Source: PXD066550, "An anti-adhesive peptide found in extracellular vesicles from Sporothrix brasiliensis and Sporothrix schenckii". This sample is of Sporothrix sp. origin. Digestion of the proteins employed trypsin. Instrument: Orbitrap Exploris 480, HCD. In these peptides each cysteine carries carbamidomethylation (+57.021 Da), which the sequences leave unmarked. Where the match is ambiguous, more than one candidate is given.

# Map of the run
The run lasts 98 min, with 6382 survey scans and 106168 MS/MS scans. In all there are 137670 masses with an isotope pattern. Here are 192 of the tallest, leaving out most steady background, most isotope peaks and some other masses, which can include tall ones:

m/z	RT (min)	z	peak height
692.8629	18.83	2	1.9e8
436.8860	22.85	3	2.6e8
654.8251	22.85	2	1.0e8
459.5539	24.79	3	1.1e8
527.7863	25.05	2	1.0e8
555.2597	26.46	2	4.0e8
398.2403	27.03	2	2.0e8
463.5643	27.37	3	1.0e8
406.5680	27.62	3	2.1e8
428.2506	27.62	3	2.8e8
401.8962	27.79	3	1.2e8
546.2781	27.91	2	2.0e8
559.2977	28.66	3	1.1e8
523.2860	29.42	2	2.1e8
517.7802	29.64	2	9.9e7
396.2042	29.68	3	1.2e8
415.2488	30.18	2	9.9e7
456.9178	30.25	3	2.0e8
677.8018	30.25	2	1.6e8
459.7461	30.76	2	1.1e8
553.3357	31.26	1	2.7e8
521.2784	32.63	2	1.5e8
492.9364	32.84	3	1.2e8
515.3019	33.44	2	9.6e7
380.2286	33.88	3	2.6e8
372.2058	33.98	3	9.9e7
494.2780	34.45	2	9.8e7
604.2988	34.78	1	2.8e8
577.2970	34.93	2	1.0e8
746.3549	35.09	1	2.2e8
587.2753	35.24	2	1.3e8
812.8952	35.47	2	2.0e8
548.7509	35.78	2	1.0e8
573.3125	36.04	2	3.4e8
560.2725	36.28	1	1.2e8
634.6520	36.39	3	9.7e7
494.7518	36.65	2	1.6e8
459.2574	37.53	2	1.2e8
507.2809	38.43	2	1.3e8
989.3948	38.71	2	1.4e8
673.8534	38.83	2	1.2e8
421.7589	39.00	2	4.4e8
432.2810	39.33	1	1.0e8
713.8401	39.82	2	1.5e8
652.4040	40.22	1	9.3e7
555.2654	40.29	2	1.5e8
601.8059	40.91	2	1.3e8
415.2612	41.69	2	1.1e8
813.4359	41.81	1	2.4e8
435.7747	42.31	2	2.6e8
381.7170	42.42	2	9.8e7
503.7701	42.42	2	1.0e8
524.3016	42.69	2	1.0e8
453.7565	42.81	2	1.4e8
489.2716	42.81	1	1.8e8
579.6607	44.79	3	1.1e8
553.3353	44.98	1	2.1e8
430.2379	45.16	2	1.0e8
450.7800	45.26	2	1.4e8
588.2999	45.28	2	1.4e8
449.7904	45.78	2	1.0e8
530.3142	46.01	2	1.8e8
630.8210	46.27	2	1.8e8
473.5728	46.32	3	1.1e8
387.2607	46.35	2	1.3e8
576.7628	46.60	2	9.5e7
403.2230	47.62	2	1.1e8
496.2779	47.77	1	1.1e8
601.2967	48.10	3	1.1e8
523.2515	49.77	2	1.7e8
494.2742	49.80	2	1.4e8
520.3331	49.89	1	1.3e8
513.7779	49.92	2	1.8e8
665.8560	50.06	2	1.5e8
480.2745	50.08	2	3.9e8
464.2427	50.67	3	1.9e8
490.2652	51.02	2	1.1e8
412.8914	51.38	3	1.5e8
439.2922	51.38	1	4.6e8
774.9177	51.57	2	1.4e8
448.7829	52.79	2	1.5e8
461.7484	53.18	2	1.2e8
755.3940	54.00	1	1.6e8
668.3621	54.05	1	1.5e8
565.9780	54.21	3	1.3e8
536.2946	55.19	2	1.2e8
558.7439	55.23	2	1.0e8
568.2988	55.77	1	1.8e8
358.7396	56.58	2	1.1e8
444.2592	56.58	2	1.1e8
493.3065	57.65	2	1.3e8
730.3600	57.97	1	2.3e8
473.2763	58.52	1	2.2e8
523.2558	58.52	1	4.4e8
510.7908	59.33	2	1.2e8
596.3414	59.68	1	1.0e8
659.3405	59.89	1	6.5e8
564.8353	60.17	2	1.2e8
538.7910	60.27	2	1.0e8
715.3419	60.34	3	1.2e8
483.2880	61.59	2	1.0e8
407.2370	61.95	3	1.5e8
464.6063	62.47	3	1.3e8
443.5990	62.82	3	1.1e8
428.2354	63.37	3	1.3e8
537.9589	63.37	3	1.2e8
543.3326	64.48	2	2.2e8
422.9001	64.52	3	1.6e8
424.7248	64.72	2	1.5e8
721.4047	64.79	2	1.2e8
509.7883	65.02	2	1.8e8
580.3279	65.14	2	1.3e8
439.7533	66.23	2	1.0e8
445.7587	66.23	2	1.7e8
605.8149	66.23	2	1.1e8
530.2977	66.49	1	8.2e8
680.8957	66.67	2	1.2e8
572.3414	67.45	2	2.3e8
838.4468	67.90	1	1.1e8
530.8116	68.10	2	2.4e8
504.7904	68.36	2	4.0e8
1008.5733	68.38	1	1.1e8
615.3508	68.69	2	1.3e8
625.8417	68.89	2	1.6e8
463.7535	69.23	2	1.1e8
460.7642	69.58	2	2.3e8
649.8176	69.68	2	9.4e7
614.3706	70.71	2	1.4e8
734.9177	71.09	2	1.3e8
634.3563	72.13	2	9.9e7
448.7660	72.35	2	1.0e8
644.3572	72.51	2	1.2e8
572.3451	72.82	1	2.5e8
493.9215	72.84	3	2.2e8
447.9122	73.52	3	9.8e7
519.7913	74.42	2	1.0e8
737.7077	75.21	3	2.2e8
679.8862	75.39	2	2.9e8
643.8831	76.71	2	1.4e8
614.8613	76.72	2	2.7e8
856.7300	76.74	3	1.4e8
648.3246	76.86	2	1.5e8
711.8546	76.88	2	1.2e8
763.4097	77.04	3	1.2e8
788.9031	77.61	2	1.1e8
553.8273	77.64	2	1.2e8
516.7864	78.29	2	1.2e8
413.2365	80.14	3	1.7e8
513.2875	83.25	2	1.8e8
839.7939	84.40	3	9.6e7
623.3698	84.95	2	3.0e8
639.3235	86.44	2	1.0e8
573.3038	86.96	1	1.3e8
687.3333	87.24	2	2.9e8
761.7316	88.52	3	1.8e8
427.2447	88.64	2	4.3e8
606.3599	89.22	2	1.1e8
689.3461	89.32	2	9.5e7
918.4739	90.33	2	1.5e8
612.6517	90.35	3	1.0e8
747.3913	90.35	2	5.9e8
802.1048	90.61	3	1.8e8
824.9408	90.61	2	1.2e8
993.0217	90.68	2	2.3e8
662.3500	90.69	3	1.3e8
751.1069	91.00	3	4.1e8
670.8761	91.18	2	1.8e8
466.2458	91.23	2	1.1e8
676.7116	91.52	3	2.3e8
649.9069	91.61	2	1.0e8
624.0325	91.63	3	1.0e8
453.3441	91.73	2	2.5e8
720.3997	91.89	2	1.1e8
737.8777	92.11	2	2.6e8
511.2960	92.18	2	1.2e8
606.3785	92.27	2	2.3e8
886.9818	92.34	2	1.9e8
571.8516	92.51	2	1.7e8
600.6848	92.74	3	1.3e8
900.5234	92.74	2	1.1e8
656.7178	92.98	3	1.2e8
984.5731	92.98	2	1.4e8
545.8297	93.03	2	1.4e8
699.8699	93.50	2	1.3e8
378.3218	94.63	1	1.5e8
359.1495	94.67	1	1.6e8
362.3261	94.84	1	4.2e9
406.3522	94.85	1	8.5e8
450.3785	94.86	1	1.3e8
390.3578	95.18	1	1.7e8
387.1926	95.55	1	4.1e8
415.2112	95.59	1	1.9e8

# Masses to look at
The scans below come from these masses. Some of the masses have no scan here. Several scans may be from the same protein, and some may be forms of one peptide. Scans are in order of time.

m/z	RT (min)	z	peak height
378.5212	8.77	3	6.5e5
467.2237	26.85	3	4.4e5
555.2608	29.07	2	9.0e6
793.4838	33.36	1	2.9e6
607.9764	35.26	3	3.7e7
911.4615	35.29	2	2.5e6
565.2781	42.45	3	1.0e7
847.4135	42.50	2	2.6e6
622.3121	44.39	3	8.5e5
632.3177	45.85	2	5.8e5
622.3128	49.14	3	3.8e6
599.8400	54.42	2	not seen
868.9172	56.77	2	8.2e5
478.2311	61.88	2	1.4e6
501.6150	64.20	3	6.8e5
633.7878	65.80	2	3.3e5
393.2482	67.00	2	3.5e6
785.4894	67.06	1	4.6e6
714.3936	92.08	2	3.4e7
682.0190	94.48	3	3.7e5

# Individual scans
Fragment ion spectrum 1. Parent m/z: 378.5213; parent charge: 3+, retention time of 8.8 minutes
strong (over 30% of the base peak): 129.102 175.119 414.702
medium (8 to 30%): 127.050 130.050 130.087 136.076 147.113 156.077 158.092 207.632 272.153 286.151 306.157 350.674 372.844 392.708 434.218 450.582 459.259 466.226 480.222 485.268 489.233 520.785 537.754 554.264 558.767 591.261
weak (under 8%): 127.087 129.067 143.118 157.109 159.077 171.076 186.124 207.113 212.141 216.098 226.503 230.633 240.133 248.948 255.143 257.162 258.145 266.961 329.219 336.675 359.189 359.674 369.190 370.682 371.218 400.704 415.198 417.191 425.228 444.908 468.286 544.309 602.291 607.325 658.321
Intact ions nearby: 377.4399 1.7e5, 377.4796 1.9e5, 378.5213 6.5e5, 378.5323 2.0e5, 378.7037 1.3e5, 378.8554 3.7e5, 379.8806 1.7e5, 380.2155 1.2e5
Assignment: RREEEQMR
How sure: firm
Protein: Threonine/serine exporter-like N-terminal domain-containing protein (SEUCBS140593_006175, A0ABP0C2N4, Sporothrix eucalyptigena)
Matched peaks:
ion	m/z
y1	175.119
b6²⁺	414.702
precursor-NH3³⁺	372.844
y3	434.218
y1-NH3	158.092
b4²⁺	286.151
y7²⁺	489.233
b5²⁺	350.674
b4-NH3	554.264
b7²⁺	480.222
y2	306.157
b2²⁺	157.109
y3-NH3	417.191
b3-NH3	425.228

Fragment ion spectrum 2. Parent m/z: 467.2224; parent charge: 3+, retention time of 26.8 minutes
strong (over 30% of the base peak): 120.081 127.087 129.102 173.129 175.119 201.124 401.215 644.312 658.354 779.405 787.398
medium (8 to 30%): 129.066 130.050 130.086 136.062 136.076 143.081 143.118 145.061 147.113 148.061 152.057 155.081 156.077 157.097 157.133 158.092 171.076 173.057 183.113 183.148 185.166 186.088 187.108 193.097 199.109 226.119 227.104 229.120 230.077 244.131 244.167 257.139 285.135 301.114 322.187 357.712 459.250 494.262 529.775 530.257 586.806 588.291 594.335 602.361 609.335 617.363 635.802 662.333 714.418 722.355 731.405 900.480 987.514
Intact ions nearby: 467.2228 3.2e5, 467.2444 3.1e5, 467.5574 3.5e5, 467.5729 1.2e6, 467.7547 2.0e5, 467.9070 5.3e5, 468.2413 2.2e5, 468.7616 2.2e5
Assignment: HFVGNEQEHFR
How sure: good
Protein: beta-glucosidase (SEUCBS140593_006056, A0ABP0C1P8, Sporothrix eucalyptigena)
Matched peaks:
ion	m/z
y1	175.119
immonium F	120.081
y1-NH3	158.092
b2	285.135
y4	588.291
y3	459.250
a2	257.139
y2	322.187
Probably co-isolated: LDNASLEKEPER, charge 3, m/z 467.57; its peaks: b2 229.120, y3 401.215, y4 530.257, y5 658.354, y6 787.398, y7 900.480, y8 987.514

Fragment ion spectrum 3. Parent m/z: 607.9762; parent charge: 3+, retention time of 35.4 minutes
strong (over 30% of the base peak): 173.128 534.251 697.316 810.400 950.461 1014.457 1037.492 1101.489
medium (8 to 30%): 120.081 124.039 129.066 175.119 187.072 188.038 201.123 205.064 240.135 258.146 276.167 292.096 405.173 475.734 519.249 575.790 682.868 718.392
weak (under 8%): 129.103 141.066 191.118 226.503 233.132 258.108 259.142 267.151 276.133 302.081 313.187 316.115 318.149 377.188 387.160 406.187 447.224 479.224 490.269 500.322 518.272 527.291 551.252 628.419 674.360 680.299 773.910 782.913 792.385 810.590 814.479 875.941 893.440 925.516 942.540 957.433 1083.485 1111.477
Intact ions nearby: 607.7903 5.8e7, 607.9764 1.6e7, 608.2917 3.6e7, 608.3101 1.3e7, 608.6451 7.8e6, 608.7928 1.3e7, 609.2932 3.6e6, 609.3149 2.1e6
Assignment: AGEEAFFQQGEKPQKK
How sure: good
Protein: 60S ribosomal protein L6 (RPL6, A0ABP0D7L4, Sporothrix epigloea)
Matched peaks:
ion	m/z
immonium F	120.081
y12²⁺	718.392
y11²⁺	682.868
b2	129.066
y4	500.322
y7	814.479
y13²⁺	782.913
b3	258.108
y8-NH3	925.516
y1-H2O	129.103
y9-NH3²⁺	527.291
y8	942.540
y15²⁺	875.941
y11-NH3²⁺	674.360
y5	628.419
y13-H2O²⁺	773.910

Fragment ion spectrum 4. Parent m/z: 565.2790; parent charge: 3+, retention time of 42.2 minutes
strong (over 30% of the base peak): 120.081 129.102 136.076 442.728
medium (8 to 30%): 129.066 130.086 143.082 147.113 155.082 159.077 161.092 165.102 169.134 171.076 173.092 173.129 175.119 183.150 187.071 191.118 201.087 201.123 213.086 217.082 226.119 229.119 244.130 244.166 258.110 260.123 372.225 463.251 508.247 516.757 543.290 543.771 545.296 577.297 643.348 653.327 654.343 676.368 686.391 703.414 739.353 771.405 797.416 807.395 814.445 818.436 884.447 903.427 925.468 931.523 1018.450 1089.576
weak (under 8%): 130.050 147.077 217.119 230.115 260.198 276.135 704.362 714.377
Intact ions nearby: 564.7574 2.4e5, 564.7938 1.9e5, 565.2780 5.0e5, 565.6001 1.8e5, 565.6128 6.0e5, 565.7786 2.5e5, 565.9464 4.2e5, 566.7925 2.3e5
Against scan 3, the neutral mass is about 128.09 Da lighter. The peaks in common include that scan's b2 and b3. Shifted by that mass, divided by the ion's charge: scan 3's y4 to 372.225 (y3 here), y7 to 686.391 (y6 here), y8 to 814.445 (y7 here), y12²⁺ to 654.343 (y11²⁺ here).
Assignment: AGEEAFFQQGEKPQK
How sure: firm
Protein: 60S ribosomal protein L6 (RPL6, A0ABP0D7L4, Sporothrix epigloea)
Matched peaks:
ion	m/z
immonium F	120.081
y1-H2O	129.102
y1	147.113
y3	372.225
b2	129.066
y6	686.391
y7-NH3	797.416
y9²⁺	545.296
b3	258.110
y1-NH3	130.086
y7	814.445
y8-NH3	925.468
y9	1089.576
y11²⁺	654.343
a3	230.115

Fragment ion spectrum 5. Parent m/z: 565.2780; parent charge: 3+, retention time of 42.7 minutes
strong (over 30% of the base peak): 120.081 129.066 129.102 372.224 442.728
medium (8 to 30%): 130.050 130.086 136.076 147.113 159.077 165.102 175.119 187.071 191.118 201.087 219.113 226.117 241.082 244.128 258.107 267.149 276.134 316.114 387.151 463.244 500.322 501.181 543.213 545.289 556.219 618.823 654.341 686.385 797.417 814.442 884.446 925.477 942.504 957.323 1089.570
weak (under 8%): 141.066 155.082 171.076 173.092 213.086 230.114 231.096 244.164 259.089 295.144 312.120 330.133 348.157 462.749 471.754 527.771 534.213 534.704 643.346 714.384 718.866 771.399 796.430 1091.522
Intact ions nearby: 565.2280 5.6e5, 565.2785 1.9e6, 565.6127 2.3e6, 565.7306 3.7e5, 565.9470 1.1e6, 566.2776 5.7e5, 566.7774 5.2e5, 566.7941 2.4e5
The same precursor as scan 4. Shared peaks include that scan's b3, y1, y3, y6, y7, y9, y9²⁺ and y11²⁺.
Assignment: AGEEAFFQQGEKPQK
How sure: firm
Protein: 60S ribosomal protein L6 (RPL6, A0ABP0D7L4, Sporothrix epigloea)
Matched peaks:
ion	m/z
immonium F	120.081
y1-H2O	129.102
y3	372.224
b2	129.066
internal-GE	187.071
y6	686.385
y1	147.113
y9²⁺	545.289
y7-NH3	797.417
y7	814.442
b3	258.107
y8-NH3	925.477
y8-NH3²⁺	463.244
y9	1089.570
y11²⁺	654.341
internal-GE-CO	159.077
y10²⁺	618.823
internal-PQ	226.117
internal-FQ	276.134
y8	942.504
y1-NH3	130.086
internal-EA	201.087
internal-AF-CO	191.118
internal-FF-CO	267.149
y4	500.322
internal-GEE	316.114
internal-AF	219.113
b4	387.151
y8-H2O²⁺	462.749
a3	230.114
y12²⁺	718.866
y7-H2O	796.430
internal-EEA-H2O	312.120
internal-EAF	348.157
internal-EEA	330.133
internal-FF	295.144
internal-EA-CO	173.092
y8²⁺	471.754

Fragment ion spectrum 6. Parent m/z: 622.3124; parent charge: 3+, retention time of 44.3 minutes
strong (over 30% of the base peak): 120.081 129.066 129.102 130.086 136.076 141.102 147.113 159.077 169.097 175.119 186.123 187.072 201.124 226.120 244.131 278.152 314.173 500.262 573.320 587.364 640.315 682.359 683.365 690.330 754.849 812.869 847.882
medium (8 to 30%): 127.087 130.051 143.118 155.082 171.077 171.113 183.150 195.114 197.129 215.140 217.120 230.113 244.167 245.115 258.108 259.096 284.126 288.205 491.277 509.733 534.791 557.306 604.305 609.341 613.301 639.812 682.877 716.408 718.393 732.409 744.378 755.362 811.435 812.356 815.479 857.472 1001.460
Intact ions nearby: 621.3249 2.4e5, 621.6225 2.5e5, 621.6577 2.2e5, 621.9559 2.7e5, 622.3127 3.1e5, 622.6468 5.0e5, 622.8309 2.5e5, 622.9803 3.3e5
Assignment: unassigned

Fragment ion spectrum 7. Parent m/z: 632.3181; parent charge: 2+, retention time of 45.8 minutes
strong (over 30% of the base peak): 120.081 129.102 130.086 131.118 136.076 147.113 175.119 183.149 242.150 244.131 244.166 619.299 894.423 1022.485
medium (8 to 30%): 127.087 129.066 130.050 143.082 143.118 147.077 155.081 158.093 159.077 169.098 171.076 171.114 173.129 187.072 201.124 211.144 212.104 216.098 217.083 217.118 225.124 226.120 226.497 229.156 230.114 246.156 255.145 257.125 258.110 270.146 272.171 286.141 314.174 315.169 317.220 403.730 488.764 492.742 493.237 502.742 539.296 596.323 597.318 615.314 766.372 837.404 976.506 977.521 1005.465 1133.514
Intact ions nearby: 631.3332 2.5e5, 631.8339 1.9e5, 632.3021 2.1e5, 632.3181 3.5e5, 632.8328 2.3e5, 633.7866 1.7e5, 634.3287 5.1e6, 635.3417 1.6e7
Assignment: IQQGAFGCLNR
How sure: firm
Protein: Karyopherin Kap95 (kap95, A0ABP0B7V5, Sporothrix eucalyptigena)
Matched peaks:
ion	m/z
y9	1022.485
y1	175.119
immonium F	120.081
y8	894.423
b2	242.150
y5	619.299
y6	766.372
y9-NH3	1005.465
b2-NH3	225.124
y10-NH3	1133.514
y7	837.404
internal-QGA	257.125
y1-NH3	158.093

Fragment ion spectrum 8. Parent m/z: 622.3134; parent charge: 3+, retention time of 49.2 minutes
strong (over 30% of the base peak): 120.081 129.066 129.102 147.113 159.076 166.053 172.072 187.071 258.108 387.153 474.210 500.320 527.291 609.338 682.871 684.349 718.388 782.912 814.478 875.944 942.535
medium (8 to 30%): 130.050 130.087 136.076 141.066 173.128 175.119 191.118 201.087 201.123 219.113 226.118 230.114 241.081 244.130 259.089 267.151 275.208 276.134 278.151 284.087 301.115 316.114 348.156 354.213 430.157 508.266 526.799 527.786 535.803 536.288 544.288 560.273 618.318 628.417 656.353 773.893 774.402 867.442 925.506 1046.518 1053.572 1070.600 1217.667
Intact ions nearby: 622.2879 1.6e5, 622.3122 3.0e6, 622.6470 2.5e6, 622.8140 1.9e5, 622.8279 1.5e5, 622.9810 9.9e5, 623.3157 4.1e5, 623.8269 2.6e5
Against scan 3, the neutral mass is about 43.01 Da heavier. Recurring here: scan 3's y4, y5, y7, y8, y11²⁺, y12²⁺, y13²⁺ and y15²⁺. Shifted by that mass: scan 3's b2 to 172.072, b3 to 301.115.
Assignment: [+43.0058]-AGEEAFFQQGEKPQKK
How sure: good
Protein: 60S ribosomal protein L6 (RPL6, A0ABP0D7L4, Sporothrix epigloea)
Matched peaks:
ion	m/z
immonium F	120.081
internal-GE	187.071
y11²⁺	682.871
y12²⁺	718.388
y1-H2O	129.102
y4	500.320
y10²⁺	609.338
y7	814.478
y13²⁺	782.912
b2	172.072
y15²⁺	875.944
y1	147.113
y9-NH3²⁺	527.291
y8	942.535
internal-GE-CO	159.076
internal-GEEA	387.153
y8-NH3	925.506
b3	301.115
internal-GEE	316.114
internal-PQ	226.118
y10	1217.667
y5	628.417
y13-NH3²⁺	774.402
y9	1070.600
y9-NH3	1053.572
y9-H2O²⁺	526.799
y2	275.208
internal-FQ	276.134
y1-NH3	130.087
y9²⁺	535.803
internal-EA	201.087
internal-KPQ	354.213
b4	430.157
internal-AF	219.113
internal-AF-CO	191.118
internal-EAF	348.156

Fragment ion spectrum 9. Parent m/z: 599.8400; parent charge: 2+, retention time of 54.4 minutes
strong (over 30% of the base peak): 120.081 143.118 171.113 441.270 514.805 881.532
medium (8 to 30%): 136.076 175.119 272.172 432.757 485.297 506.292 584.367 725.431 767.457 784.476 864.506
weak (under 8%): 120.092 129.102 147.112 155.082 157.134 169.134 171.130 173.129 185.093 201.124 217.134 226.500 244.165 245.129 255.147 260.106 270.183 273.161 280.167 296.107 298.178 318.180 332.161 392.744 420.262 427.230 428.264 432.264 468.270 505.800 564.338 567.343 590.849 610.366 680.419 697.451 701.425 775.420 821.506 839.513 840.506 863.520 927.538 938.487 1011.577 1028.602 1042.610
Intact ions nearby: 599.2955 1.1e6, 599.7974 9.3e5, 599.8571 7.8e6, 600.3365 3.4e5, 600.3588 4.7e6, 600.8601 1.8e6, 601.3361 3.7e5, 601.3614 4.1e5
Assignment: no reliable match

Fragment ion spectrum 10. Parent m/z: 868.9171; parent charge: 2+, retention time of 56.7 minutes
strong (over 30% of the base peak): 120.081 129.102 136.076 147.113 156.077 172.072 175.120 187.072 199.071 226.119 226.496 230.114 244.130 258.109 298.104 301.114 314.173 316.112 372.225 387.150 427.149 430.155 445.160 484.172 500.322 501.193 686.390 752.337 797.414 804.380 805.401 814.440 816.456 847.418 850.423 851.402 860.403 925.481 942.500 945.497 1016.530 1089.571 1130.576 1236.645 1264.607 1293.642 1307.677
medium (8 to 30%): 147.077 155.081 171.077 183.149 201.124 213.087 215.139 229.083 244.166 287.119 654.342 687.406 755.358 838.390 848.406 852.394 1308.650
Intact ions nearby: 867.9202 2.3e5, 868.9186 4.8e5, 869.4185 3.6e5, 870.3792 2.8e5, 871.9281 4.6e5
Compared with scan 4, this peptide measures about 43.00 Da heavier. Recurring here: scan 4's y1, y3, y6, y7, y9 and y11²⁺. Moved by the same mass: that scan's b2 to 172.072, b3 to 301.114.
Assignment: [+43.0058]-AGEEAFFQQGEKPQK
How sure: good
Protein: 60S ribosomal protein L6 (RPL6, A0ABP0D7L4, Sporothrix epigloea)
Matched peaks:
ion	m/z
y3	372.225
y9	1089.571
y1-H2O	129.102
b4	430.155
b5	501.193
immonium F	120.081
b3	301.114
y1	147.113
internal-GEE	316.112
y10	1236.645
y6	686.390
internal-GEEA	387.150
y8	942.500
y4	500.322
y7-NH3	797.414
y8-NH3	925.481
internal-GEE-H2O	298.104
y11	1307.677
b2	172.072
precursor-NH3²⁺	860.403
y7	814.440
y11²⁺	654.342

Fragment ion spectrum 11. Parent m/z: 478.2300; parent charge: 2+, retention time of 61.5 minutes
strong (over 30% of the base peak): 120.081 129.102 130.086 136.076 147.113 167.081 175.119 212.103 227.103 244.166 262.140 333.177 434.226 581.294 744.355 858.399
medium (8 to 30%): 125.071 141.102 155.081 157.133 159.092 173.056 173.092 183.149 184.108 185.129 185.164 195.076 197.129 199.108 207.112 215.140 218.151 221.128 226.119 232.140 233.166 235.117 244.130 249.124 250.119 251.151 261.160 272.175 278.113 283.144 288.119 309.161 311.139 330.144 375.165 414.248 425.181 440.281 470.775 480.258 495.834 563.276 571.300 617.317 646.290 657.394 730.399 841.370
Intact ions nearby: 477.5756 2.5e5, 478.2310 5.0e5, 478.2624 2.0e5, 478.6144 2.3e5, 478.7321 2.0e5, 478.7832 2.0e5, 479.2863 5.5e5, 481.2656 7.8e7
Assignment: PNYFTADK
How sure: firm
Protein: 60S ribosomal protein L6 (RPL6, A0ABP0D7L4, Sporothrix epigloea)
Matched peaks:
ion	m/z
immonium Y	136.076
immonium F	120.081
b2	212.103
y1-H2O	129.102
y1	147.113
y1-NH3	130.086
y4	434.226
y7	858.399
y2	262.140
y5	581.294
y3	333.177
y6	744.355
a2	184.108
internal-YF-CO	283.144
internal-NY-CO	250.119
b3	375.165
internal-NY	278.113
y2-H2O	244.130
internal-NYF	425.181
y7-NH3	841.370
internal-FT	249.124
internal-TA-H2O	155.081
b2-NH3	195.076
internal-YF	311.139
internal-FT-CO	221.128
internal-TAD	288.119
internal-TA	173.092

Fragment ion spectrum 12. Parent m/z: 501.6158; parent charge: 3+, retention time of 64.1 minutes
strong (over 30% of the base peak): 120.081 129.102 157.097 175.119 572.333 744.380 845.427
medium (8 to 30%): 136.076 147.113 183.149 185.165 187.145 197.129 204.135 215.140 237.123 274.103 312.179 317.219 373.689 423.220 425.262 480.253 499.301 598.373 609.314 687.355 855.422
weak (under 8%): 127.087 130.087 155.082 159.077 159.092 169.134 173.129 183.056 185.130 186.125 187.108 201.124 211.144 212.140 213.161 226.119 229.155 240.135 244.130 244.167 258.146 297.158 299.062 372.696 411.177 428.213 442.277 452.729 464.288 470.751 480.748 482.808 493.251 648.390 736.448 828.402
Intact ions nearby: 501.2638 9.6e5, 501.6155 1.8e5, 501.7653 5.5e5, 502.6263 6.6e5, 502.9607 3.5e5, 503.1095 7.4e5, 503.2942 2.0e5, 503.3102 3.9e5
Assignment: GVHAILGPCVGPLGR
How sure: tentative
Not ruled out: GTVQTARGVDTAKAK (speculative)
Protein: beta-glucosidase (SEUCBS140593_006056, A0ABP0C1P8, Sporothrix eucalyptigena), if the peptide is right
Matched peaks under the best match:
ion	m/z
a2	129.102
b2	157.097
y1	175.119
y5	499.301
y6	598.373
b7	648.390
y4	442.277

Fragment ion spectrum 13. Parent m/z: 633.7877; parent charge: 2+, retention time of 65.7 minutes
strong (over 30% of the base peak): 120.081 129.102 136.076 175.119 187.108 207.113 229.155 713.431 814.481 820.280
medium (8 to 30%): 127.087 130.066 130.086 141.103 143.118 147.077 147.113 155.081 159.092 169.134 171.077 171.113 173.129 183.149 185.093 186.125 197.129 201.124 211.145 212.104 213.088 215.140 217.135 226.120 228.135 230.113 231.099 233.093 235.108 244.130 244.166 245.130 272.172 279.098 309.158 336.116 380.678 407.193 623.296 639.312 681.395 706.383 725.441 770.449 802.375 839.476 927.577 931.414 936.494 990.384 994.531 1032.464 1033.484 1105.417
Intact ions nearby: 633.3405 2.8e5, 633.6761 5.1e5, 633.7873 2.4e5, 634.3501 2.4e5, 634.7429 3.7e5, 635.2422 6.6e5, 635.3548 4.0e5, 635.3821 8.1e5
Assignment: SFTEYFESTR
How sure: firm
Protein: DUF155 domain-containing protein (SEUCBS140593_004602, A0ABP0BQS7, Sporothrix eucalyptigena)
Matched peaks:
ion	m/z
immonium Y	136.076
immonium F	120.081
a2	207.113
y1	175.119
y8	1032.464
y6	802.375
y5	639.312
b2	235.108
y7	931.414

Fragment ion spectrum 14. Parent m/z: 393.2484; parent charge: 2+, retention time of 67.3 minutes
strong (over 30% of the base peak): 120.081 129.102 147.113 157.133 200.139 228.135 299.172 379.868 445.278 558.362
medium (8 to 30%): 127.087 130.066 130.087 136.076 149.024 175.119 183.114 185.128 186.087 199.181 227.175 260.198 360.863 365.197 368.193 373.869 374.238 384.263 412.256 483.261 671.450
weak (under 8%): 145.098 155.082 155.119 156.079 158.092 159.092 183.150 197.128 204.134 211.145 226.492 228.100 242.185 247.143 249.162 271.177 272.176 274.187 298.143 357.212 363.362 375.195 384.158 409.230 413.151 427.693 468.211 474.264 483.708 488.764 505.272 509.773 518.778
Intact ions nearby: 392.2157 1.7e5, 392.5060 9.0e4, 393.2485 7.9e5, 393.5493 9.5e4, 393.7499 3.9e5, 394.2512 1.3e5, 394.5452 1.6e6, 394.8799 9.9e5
Assignment: [+43.0058]-ALIANIK
How sure: good
Protein: 60S ribosomal protein L6 (RPL6, A0ABP0D7L4, Sporothrix epigloea)
Matched peaks:
ion	m/z
y5	558.362
y4	445.278
internal-IAN	299.172
y1-H2O	129.102
y1	147.113
b2	228.135
a2	200.139
y6	671.450
b4	412.256
y2	260.198
y3	374.238
y1-NH3	130.087
a4	384.263
y3-NH3	357.212
y2-H2O	242.185

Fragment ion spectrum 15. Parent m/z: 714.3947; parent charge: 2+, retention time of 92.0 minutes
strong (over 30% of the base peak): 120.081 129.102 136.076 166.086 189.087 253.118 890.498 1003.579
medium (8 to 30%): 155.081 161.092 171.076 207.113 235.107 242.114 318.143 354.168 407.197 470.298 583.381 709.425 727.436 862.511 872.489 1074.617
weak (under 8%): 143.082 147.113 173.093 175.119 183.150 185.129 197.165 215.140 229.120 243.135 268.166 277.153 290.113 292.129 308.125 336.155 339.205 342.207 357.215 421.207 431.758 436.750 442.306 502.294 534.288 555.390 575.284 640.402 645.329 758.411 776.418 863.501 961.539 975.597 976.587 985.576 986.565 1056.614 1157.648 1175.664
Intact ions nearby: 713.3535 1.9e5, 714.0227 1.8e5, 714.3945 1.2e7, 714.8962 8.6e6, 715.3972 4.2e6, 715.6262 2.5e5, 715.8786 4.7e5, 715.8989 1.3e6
Assignment: KVELLGSYLATSF
How sure: firm
Protein: 60S ribosomal protein L6 (RPL6, A0ABP0D7L4, Sporothrix epigloea)
Matched peaks:
ion	m/z
y2	253.118
y1	166.086
b8	890.498
immonium F	120.081
immonium Y	136.076
internal-TS	189.087
b9	1003.579
b10	1074.617
b7	727.436
internal-TS-CO	161.092
internal-TS-H2O	171.076
b5	583.381
b8-H2O	872.489
y2-H2O	235.107
b7-H2O	709.425
b4	470.298
y3	354.168
internal-AT-H2O	155.081
y4-H2O	407.197
b11-H2O	1157.648
b3	357.215
b9²⁺	502.294
a5	555.390
b10-H2O	1056.614
internal-LGSY	421.207
b11	1175.664
internal-AT	173.093
b9-H2O	985.576
b6	640.402
y3-H2O	336.155
b3-H2O	339.205
internal-EL	243.135
b8-H2O²⁺	436.750
internal-GSY	308.125
internal-EL-CO	215.140
b9-NH3	986.565
internal-LA	185.129
internal-GSY-H2O	290.113
a4	442.306
internal-VE	229.120
internal-YL	277.153

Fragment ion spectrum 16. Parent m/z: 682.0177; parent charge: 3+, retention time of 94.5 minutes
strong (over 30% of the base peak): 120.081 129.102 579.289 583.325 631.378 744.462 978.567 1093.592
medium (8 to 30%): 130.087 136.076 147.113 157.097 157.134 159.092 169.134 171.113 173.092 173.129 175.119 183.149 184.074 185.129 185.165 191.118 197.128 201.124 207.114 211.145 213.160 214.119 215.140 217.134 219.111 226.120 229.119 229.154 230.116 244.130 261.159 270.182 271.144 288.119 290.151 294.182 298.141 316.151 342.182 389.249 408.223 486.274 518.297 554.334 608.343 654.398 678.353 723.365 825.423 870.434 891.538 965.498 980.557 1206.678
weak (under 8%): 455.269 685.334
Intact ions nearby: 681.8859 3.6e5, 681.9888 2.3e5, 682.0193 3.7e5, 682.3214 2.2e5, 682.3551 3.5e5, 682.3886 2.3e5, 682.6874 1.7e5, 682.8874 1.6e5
Assignment: FAAITALSDSLEFVGNNFK
How sure: good
Protein: Karyopherin Kap95 (kap95, A0ABP0B7V5, Sporothrix eucalyptigena)
Matched peaks:
ion	m/z
immonium F	120.081
y1-H2O	129.102
y5	579.289
y6	678.353
y7	825.423
b5-H2O	486.274
b2	219.111
y1	147.113
b3	290.151
y3	408.223
y1-NH3	130.087
a2	191.118
internal-LSD	316.151
internal-LSD-H2O	298.141
y2	294.182
Probably co-isolated: GVLDSFLIEITR, charge 2, m/z 681.89; its peaks: b2 157.097, y1 175.119, b3 270.182, y3 389.249, y5 631.378, y6 744.462, y8 978.567, y9 1093.592, y10 1206.678

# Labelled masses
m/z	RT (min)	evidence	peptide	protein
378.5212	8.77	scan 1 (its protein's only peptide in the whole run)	RREEEQMR	Threonine/serine exporter-like N-terminal domain-containing protein (A0ABP0C2N4) (rests on one peptide)
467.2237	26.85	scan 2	HFVGNEQEHFR	beta-glucosidase (A0ABP0C1P8)
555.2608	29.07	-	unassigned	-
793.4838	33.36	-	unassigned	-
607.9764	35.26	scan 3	AGEEAFFQQGEKPQKK	RPL6
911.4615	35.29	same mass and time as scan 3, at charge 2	AGEEAFFQQGEKPQKK	RPL6
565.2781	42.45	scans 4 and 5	AGEEAFFQQGEKPQK	RPL6
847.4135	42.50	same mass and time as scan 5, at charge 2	AGEEAFFQQGEKPQK	RPL6
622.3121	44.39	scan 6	unassigned	-
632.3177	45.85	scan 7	IQQGAFGCLNR	kap95
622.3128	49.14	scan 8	[+43.0058]-AGEEAFFQQGEKPQKK	RPL6
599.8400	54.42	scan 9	unassigned	-
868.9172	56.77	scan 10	[+43.0058]-AGEEAFFQQGEKPQK	RPL6
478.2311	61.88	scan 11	PNYFTADK	RPL6
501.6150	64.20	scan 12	GVHAILGPCVGPLGR (uncertain)	beta-glucosidase (A0ABP0C1P8), if the peptide is right
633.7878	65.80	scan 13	SFTEYFESTR	DUF155 domain-containing protein (A0ABP0BQS7)
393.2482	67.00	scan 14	[+43.0058]-ALIANIK	RPL6
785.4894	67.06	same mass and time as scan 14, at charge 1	[+43.0058]-ALIANIK	RPL6
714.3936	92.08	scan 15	KVELLGSYLATSF	RPL6
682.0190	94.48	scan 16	FAAITALSDSLEFVGNNFK	kap95

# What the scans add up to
- Scans 3, 4, 5, 8, 10, 11, 14 and 15: 5 peptides of 60S ribosomal protein L6 (RPL6, A0ABP0D7L4, Sporothrix epigloea). These scans cover residues 126-133, 138-153 and 169-188 of its 201 residues.
- Scans 7 and 16: 2 peptides of Karyopherin Kap95 (kap95, A0ABP0B7V5, Sporothrix eucalyptigena). These scans cover residues 199-217 and 240-250 of its 880 residues.